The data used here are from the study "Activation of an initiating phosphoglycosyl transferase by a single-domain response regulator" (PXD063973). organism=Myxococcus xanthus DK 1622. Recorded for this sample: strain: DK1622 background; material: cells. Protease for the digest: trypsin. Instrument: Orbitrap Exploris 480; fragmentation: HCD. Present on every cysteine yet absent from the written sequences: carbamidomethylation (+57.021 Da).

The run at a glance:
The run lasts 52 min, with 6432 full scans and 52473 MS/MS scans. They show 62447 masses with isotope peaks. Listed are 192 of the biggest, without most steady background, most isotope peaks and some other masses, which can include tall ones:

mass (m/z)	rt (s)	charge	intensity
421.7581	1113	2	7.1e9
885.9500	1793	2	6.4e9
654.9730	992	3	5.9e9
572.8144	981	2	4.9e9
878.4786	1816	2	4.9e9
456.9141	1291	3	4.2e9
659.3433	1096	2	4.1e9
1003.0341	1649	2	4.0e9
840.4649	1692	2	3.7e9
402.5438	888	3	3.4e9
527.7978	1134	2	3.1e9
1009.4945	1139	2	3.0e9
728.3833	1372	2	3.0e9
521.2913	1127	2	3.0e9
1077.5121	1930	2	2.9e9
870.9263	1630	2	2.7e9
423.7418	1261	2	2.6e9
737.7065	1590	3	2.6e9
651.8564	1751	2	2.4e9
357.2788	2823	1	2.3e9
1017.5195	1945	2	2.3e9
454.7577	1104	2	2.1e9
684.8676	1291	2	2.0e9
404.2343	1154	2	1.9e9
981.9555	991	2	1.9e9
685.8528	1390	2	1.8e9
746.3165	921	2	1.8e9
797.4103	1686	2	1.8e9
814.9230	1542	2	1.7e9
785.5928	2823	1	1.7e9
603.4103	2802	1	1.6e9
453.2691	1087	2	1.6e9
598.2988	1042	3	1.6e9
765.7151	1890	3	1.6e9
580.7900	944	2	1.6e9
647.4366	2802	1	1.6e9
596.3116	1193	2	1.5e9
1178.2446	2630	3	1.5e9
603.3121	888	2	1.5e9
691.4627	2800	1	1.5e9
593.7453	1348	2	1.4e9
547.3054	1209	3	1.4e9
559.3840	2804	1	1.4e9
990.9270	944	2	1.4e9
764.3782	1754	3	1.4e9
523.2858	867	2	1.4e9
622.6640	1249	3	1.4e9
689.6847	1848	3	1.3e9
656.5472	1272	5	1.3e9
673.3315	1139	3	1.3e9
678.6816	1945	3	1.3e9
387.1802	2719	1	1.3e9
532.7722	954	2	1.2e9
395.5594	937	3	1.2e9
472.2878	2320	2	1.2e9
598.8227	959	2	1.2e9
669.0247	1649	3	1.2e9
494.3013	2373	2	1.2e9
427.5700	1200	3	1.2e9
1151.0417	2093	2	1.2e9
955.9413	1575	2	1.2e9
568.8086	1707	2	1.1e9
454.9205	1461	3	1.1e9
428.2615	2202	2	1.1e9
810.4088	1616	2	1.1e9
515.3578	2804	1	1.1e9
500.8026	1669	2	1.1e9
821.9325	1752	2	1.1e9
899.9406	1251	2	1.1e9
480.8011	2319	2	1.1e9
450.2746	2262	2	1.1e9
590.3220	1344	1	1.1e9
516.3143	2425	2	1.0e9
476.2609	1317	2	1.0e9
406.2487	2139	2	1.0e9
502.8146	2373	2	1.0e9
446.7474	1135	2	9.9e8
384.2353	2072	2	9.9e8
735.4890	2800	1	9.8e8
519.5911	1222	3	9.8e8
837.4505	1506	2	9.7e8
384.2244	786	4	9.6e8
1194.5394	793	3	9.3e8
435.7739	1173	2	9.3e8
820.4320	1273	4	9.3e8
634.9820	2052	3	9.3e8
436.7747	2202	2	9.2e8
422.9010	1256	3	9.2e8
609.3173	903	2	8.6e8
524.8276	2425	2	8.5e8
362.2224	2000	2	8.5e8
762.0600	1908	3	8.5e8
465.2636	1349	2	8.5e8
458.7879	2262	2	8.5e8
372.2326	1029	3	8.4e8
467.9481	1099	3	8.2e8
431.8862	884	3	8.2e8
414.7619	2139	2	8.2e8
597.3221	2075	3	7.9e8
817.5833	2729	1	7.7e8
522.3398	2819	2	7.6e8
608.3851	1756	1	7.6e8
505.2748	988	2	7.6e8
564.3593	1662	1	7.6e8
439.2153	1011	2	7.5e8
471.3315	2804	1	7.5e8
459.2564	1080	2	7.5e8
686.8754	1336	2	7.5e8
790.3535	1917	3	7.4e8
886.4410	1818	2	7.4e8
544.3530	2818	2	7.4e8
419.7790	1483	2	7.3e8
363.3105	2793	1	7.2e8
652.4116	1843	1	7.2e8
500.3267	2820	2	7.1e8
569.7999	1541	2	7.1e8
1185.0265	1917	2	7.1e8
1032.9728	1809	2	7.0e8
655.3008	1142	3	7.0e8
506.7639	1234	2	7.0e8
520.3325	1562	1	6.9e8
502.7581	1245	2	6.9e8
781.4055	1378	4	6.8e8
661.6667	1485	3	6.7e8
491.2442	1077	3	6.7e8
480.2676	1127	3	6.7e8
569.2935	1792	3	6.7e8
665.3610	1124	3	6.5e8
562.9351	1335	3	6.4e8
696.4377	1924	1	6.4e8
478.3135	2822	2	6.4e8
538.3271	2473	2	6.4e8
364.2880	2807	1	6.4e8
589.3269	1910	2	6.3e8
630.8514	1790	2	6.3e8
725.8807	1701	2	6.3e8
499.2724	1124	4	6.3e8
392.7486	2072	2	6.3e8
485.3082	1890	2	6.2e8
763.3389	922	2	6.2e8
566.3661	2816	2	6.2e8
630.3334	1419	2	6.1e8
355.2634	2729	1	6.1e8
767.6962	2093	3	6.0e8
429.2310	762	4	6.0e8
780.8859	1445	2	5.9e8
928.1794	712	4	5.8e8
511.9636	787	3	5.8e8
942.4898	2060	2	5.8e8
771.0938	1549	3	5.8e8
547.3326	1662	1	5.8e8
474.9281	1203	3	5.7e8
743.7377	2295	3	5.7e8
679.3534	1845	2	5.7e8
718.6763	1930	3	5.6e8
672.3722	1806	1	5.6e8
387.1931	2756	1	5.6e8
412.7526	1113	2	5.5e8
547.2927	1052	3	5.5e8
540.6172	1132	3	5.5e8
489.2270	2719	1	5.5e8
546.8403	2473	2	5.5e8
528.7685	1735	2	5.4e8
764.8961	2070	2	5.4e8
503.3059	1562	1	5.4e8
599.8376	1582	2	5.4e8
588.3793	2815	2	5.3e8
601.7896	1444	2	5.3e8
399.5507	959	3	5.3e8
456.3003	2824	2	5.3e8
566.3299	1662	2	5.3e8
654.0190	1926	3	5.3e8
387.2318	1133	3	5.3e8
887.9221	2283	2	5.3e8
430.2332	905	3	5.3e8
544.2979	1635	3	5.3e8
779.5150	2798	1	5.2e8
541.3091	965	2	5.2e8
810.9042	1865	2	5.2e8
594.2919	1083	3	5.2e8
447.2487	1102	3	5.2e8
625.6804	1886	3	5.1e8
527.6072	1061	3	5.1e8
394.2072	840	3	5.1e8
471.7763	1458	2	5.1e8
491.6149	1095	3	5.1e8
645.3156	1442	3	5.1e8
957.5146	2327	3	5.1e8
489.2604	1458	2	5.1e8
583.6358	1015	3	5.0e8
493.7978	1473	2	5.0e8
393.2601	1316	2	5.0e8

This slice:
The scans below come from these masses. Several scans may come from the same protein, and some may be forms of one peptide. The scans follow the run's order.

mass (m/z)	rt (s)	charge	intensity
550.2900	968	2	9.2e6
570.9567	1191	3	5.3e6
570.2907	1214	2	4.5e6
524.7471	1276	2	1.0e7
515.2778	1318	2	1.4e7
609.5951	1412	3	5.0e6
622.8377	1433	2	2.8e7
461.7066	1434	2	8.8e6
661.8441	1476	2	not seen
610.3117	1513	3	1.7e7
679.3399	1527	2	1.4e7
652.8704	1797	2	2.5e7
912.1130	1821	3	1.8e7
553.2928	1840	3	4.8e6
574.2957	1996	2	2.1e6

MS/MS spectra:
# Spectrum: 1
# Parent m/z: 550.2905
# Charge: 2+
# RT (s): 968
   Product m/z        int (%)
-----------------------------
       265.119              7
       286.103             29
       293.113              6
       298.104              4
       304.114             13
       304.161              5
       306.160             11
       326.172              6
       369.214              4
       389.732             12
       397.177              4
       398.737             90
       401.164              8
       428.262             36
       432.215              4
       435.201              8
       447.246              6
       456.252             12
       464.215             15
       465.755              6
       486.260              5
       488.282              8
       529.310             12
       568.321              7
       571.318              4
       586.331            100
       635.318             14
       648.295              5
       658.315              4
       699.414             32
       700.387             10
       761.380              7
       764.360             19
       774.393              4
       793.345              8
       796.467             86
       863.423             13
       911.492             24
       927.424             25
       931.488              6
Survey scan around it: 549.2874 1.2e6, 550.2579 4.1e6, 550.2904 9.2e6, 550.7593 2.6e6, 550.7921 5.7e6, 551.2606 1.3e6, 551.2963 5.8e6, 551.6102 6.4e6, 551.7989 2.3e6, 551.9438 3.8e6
Proposed peptides:
  STDPIGTPGVR (confident)
Peaks accounted for: 586.331 y6, 398.737 y8++, 796.467 y8, 428.262 y4, 699.414 y7, 286.103 b3-H2O, 911.492 y9, 304.114 b3, 529.310 y5, 456.252 y9++, 389.732 y8-H2O++, 401.164 b4, 568.321 y6-H2O, 326.172 DPI internal, 447.246 y9-H2O++, 369.214 PIGT internal
Probably co-isolated: TAYEM[Oxidation]ALER (2+), giving 304.161 y2, 488.282 y4, 635.318 y5, 764.360 y6, 927.424 y7

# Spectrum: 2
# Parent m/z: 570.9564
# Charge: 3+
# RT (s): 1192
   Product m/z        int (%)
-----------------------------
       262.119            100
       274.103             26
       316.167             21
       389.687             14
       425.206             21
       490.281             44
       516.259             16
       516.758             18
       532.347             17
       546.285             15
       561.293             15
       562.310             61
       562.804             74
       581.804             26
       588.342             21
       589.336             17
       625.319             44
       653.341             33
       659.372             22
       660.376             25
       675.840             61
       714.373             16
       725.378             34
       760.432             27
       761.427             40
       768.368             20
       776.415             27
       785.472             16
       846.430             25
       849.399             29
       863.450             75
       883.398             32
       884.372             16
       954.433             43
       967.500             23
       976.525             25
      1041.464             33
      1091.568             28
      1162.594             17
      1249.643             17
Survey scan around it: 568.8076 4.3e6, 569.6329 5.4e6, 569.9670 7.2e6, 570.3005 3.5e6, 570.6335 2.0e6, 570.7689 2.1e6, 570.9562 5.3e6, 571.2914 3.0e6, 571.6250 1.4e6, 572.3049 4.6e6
Proposed peptides:
  FNVTSADLSDETGKVK (confident)
Peaks accounted for: 262.119 b2, 863.450 y8, 675.840 y13++, 625.319 y12++, 725.378 y14++, 1091.568 y10, 776.415 y7, 274.103 SAD internal, 581.804 y11++, 846.430 y8-NH3, 976.525 y9, 1162.594 y11, 532.347 y5, 1249.643 y12, 546.285 y10++

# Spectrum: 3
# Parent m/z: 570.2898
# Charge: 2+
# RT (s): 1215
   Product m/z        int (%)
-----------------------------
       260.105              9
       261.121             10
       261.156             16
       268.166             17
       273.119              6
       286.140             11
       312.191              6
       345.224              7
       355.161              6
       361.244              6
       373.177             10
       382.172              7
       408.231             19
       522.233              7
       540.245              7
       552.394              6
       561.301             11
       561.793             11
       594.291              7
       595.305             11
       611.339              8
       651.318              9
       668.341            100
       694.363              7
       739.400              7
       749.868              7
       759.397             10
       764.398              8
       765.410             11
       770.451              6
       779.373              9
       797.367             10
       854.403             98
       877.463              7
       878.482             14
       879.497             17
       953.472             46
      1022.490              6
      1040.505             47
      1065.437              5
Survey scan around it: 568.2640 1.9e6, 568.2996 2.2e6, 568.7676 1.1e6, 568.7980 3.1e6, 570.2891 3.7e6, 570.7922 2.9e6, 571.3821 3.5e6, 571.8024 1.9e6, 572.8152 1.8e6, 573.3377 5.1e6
Proposed peptides:
  VSVGEPYFNK (confident)
Peaks accounted for: 668.341 y5, 854.403 y7, 1040.505 y9, 953.472 y8, 268.166 b3-H2O, 261.156 y2, 286.140 VGE internal, 261.121 PY internal, 779.373 y6-H2O, 651.318 y5-NH3, 522.233 PYFN internal, 1022.490 y9-H2O

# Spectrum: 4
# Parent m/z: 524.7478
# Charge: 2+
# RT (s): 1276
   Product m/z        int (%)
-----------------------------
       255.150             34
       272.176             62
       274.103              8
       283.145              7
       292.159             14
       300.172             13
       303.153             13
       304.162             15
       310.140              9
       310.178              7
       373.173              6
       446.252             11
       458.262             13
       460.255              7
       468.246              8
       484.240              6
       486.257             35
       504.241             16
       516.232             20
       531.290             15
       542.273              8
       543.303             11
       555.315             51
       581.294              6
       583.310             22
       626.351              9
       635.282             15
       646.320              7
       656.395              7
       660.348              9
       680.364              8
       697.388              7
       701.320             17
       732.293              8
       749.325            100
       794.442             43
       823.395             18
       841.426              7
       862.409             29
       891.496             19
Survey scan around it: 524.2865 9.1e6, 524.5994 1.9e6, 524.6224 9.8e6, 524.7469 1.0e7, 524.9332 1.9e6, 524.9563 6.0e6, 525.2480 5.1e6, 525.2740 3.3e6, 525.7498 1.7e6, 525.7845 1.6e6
Proposed peptides:
  WLNMAEER (confident)
Peaks accounted for: 749.325 y6, 272.176 a2, 862.409 y7, 516.232 parent-NH3++, 504.241 y4, 304.162 y2, 635.282 y5, 300.172 b2, 732.293 y6-NH3

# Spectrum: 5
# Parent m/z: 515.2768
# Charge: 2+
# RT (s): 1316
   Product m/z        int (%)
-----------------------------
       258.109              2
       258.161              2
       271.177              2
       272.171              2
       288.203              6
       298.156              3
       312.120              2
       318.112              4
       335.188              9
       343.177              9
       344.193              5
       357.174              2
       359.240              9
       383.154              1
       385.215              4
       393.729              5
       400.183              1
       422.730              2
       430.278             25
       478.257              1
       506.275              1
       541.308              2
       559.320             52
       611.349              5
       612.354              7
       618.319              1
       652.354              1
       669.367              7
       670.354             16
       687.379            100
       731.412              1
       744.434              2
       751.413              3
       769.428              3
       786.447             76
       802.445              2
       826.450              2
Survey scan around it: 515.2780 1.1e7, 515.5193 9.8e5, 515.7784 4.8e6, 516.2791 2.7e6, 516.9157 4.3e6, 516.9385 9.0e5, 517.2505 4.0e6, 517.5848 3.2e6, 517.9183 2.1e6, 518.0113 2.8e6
Proposed peptides:
  GWVQEAALR (confident)
Peaks accounted for: 687.379 y6, 786.447 y7, 559.320 y5, 430.278 y4, 670.354 y6-NH3, 335.188 y6-H2O++, 343.177 b3, 359.240 y3, 669.367 y6-H2O, 288.203 y2, 344.193 y6++, 393.729 y7++, 385.215 y7-NH3++, 769.428 y7-NH3, 541.308 y5-H2O, 258.109 QE internal, 357.174 VQE internal, 271.177 y2-NH3, 506.275 parent-H2O++, 478.257 y8-NH3++, 400.183 QEAA internal

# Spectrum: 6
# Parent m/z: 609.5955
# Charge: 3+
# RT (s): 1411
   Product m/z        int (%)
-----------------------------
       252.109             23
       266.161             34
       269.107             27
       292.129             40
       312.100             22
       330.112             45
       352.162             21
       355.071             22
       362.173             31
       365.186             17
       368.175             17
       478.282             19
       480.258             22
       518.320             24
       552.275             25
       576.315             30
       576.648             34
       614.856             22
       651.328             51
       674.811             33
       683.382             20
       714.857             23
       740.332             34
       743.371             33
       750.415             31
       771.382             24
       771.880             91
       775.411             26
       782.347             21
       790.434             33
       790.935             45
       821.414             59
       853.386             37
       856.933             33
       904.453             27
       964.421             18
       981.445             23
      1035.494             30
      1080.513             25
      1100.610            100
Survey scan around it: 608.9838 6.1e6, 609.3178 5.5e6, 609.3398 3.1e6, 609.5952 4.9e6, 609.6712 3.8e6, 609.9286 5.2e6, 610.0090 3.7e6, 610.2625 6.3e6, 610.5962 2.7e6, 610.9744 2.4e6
Proposed peptides:
  ESMMMHVQAMNDFQK (fairly confident)
Peaks accounted for: 330.112 b3-H2O, 853.386 y7, 740.332 y12++, 674.811 y11++, 1080.513 y9, 981.445 y8, 782.347 y6, 964.421 y8-NH3
Probably co-isolated: VFDVHKPGPVVVETFR (3+), giving 362.173 b3, 552.275 y4, 750.415 y6, 1100.610 y10

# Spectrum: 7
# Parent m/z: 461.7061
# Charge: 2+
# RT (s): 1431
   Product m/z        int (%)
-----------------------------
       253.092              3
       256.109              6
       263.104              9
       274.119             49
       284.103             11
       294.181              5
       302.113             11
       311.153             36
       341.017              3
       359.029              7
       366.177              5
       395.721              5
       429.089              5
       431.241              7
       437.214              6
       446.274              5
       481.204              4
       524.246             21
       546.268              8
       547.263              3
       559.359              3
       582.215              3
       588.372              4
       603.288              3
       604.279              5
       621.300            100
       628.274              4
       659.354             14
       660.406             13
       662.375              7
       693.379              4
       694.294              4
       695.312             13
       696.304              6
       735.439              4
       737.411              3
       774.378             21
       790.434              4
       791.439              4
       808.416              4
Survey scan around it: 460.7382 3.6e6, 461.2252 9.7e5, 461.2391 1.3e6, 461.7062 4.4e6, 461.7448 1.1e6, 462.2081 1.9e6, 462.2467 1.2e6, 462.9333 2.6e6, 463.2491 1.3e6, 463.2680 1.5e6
Proposed peptides:
  DWPSFDR (leaning)
Peaks accounted for: 621.300 y5, 274.119 a2, 311.153 y5++, 524.246 y4, 302.113 b2, 284.103 b2-H2O, 263.104 FD internal, 437.214 y3, 603.288 y5-H2O

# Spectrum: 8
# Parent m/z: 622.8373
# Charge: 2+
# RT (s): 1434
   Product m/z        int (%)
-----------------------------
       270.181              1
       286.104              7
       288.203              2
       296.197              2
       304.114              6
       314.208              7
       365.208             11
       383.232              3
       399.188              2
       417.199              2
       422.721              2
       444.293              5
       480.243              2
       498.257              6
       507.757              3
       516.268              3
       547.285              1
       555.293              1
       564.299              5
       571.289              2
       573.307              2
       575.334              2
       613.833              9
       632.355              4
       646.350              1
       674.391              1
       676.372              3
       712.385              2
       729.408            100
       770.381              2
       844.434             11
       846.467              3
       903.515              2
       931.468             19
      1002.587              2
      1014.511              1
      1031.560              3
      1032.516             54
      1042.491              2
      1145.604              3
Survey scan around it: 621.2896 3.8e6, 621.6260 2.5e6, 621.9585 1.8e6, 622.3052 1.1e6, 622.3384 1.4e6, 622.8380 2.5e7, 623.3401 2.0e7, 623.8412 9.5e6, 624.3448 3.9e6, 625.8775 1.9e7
Proposed peptides:
  VLTSDPGMGVLR (confident)
Peaks accounted for: 729.408 y7, 1032.516 y10, 931.468 y9, 365.208 y7++, 844.434 y8, 613.833 parent-H2O++, 314.208 b3, 286.104 TSD-H2O internal, 304.114 TSD internal, 498.257 b5-H2O, 444.293 y4, 564.299 y11-H2O++, 632.355 y6, 1145.604 y11, 516.268 b5, 507.757 y10-H2O++, 383.232 b4-H2O, 288.203 y2, 296.197 b3-H2O, 422.721 y8++, 417.199 LTSD internal, 712.385 y7-NH3, 573.307 y11++, 575.334 y5, 1014.511 y10-H2O, 555.293 PGMGVL internal, 270.181 GVL internal

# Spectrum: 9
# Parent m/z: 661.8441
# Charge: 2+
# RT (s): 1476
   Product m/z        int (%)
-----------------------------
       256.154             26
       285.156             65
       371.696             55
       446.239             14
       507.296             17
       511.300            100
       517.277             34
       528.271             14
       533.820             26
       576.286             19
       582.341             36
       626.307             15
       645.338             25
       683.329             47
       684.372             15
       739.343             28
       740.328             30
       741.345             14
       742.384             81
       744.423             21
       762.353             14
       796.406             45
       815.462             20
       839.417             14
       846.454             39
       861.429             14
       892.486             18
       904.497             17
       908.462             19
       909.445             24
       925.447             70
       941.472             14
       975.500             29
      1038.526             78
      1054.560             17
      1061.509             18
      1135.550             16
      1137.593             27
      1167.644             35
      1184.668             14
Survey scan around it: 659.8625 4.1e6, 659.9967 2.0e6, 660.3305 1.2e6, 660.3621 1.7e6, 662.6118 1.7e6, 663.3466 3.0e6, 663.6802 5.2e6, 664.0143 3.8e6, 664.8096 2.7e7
Proposed peptides:
  GQVIELGGYQMK (confident)
Peaks accounted for: 1038.526 y9, 925.447 y8, 285.156 b3, 683.329 y6, 796.406 y7, 1137.593 y10, 626.307 y5

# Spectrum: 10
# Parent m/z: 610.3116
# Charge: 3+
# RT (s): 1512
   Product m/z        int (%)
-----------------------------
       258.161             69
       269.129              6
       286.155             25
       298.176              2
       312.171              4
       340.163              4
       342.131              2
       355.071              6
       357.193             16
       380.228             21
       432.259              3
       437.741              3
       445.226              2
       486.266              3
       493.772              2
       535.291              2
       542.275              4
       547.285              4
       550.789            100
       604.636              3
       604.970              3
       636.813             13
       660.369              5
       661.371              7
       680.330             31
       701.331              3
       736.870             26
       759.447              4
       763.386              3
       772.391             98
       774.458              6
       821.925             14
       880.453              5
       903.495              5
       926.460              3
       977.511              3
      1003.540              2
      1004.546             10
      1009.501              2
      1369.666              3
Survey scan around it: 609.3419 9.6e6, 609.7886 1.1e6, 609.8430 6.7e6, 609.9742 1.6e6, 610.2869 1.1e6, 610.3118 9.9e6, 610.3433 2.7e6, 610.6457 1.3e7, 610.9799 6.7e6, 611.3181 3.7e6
Proposed peptides:
  WVALSGDPEDIRVTDR (confident)
Peaks accounted for: 550.789 y9++, 772.391 y14++, 258.161 a2, 680.330 y12++, 736.870 y13++, 286.155 b2, 380.228 y6++, 357.193 b3, 821.925 y15++, 636.813 y11++, 759.447 y6, 542.275 y9-NH3++, 604.970 parent-NH3+++ 13C, 763.386 y14-H2O++, 604.636 parent-NH3+++, 437.741 y7++, 342.131 DPE internal

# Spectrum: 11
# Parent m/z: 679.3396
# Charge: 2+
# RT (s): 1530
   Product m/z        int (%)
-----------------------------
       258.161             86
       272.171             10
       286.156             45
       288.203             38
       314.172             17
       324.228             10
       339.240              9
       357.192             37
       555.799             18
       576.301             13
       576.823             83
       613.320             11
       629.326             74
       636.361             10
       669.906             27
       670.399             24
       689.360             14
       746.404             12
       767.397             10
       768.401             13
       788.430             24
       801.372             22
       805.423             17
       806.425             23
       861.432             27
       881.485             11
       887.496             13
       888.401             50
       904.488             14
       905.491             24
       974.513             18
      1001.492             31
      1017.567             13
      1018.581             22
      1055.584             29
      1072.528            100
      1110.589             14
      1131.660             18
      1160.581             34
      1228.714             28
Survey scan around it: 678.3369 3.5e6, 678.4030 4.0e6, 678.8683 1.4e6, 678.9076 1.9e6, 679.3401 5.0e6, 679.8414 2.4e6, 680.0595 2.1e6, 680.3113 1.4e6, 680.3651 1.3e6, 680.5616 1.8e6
Relative to scan 10, this peptide measures about 471.25 Da lighter. Shared peaks include scan 10's b2 and b3. Shifted by that mass: scan 10's y6 to 288.203 (y2 here).
Proposed peptides:
  WVALSGDPEDIR (confident)
Peaks accounted for: 1072.528 y10, 258.161 a2, 629.326 y5, 888.401 y8, 286.156 b2, 288.203 y2, 357.192 b3, 1001.492 y9, 801.372 y7
Probably co-isolated: VVDALDAVAAETGK (2+), giving 314.172 b3, 576.301 y6, 613.320 b6, 746.404 y8, 861.432 y9, 974.513 y10, 1160.581 y12

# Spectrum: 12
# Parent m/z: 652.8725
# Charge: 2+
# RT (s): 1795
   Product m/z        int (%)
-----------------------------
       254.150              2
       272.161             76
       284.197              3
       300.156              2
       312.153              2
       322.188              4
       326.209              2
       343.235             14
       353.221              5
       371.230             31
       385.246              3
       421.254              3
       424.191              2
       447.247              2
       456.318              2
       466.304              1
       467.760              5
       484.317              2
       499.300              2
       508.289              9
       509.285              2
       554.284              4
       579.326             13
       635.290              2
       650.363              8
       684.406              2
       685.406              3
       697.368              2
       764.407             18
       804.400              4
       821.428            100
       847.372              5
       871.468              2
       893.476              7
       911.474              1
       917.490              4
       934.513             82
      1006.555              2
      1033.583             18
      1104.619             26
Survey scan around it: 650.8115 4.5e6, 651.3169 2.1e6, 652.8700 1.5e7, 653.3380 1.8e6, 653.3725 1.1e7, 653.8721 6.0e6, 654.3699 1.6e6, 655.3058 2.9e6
Proposed peptides:
  SIAVIGNAASVFR (confident)
Peaks accounted for: 821.428 y8, 934.513 y9, 272.161 b3, 371.230 b4, 1104.619 y11, 1033.583 y10, 764.407 y7, 343.235 a4, 579.326 y5, 508.289 y4, 650.363 y6, 353.221 b4-H2O, 467.760 y9++, 322.188 y2, 804.400 y8-NH3, 917.490 y9-NH3, 284.197 IAV internal, 421.254 y3, 484.317 b5, 254.150 b3-H2O, 456.318 a5, 466.304 b5-H2O

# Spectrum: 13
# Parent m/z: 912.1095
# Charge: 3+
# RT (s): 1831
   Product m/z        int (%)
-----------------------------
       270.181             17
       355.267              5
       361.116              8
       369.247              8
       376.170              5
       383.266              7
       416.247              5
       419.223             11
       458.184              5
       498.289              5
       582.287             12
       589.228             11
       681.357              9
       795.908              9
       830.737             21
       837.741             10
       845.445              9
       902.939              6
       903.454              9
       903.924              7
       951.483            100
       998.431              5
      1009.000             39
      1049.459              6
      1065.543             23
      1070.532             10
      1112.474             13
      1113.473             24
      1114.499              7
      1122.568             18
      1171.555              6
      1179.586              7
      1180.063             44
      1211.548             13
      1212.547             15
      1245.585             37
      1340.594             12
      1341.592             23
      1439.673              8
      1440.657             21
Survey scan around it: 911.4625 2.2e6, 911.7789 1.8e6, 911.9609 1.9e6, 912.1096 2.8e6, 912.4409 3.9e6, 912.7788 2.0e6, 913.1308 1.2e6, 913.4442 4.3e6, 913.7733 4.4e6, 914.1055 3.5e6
Proposed peptides:
  MLMN[Deamidated]NLDPDVAERPEDLVVYGGTGK (leaning)
  MLMNN[Deamidated]LDPDVAERPEDLVVYGGTGK (doubtful)
  MLMNNLDPDVAERPEDLVVYGGTGK as its M+1 isotope (doubtful)
Peaks accounted for, assuming the first: 951.483 y18++, 1180.063 y22++, 1009.000 y19++, 1245.585 y23++, 1065.543 y20++, 830.737 y23+++, 1122.568 y21++, 582.287 y6, 419.223 y5, 681.357 y7, 795.908 y15++, 845.445 y16++, 361.116 MN[Deamidated]N internal, 1171.555 y22-NH3++, 376.170 b3

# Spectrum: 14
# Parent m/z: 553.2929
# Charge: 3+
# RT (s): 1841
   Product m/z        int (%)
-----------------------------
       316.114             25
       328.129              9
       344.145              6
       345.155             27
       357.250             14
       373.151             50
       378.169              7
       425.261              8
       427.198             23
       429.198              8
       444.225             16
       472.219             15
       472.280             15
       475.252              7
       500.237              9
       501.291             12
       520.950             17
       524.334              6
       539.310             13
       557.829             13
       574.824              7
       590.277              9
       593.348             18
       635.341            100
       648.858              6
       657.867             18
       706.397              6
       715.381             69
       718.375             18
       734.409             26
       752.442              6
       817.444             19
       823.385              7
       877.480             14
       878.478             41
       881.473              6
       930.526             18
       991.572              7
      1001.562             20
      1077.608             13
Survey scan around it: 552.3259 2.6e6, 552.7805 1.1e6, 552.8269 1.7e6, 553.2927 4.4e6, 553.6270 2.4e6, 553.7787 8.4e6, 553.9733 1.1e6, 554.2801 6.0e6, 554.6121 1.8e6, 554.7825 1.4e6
Proposed peptides:
  DLDEALALVKDAQEK (confident)
Peaks accounted for: 715.381 y13++, 316.114 DEA internal, 1001.562 y9, 817.444 y7, 593.348 y11++, 930.526 y8, 657.867 y12++, 718.375 y6, 557.829 y10++, 501.291 y9++, 590.277 y5, 429.198 LDEA internal, 475.252 y4, 648.858 y12-H2O++, 344.145 b3

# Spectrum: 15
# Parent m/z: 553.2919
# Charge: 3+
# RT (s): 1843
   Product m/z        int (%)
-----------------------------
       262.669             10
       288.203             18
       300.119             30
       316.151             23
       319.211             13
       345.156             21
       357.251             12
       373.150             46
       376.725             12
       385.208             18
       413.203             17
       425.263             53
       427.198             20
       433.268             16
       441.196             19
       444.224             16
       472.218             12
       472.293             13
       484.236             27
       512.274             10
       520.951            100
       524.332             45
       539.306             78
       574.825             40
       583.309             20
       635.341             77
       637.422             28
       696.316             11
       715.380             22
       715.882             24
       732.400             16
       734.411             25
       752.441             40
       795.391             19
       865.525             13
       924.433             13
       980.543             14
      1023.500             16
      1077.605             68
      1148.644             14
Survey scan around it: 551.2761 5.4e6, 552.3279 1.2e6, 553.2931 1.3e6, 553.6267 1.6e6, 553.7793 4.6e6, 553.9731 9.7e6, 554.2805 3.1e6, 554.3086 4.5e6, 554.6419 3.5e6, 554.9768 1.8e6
Proposed peptides:
  DLDEALALVKDAQEK (tentative)
Peaks accounted for: 715.882 y13++ 13C, 316.151 a3, 715.380 y13++, 583.309 b11-H2O++

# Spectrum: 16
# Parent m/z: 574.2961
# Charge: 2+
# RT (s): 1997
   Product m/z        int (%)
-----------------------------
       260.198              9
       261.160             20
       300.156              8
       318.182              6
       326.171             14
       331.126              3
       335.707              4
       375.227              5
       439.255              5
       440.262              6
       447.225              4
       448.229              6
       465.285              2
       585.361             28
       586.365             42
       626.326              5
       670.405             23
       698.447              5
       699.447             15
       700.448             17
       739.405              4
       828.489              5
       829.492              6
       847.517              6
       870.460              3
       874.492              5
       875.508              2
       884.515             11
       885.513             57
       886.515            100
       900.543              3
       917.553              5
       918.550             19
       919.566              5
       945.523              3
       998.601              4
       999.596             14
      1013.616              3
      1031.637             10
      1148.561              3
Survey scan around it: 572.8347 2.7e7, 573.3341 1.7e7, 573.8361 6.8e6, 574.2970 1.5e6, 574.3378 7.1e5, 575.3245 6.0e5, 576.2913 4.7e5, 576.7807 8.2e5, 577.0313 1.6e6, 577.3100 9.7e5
Proposed peptides:
  SDAGFPWVLR (fairly confident)
Peaks accounted for: 670.405 y5, 874.492 y7, 335.707 y5++, 945.523 y8, 331.126 b4

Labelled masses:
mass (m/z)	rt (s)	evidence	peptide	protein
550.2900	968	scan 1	STDPIGTPGVR	ccmF
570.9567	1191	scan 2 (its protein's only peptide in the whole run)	FNVTSADLSDETGKVK	CDP-diacylglycerol--serine O-phosphatidyltransferase (A0AAE6FZ51) (rests on one peptide)
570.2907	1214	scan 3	VSVGEPYFNK	ccmF
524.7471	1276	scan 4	WLNMAEER	hutU
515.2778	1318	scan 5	GWVQEAALR	hutU
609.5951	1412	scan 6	ESMMMHVQAMNDFQK	hutU
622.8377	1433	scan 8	VLTSDPGMGVLR	hutU
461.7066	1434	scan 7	DWPSFDR (uncertain)	hutU, if the peptide is right
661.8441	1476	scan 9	GQVIELGGYQMK	ccmF
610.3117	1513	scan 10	WVALSGDPEDIRVTDR	hutU
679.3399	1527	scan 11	WVALSGDPEDIR	hutU
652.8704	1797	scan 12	SIAVIGNAASVFR	hutU
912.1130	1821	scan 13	MLMN[Deamidated]NLDPDVAERPEDLVVYGGTGK (modification uncertain)	hutU
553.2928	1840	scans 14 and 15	DLDEALALVKDAQEK	hutU
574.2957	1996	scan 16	SDAGFPWVLR	ccmF

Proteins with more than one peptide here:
- Scans 1, 3, 9 and 16: 4 peptides of Cytochrome c-type biogenesis protein CcmF (ccmF, Q1D7C1). These scans cover residues 32-41, 384-393, 531-542 and 583-593 of its 673 residues.
- Scans 4, 5, 6, 8, 10, 11, 12, 13 and 14: 9 peptides of Urocanate hydratase (hutU, Q1D4A7). These scans cover residues 17-50, 212-226, 231-243, 295-309, 357-372, 387-394 and 515-526 of its 551 residues. Scans 7 and 15 may belong here too.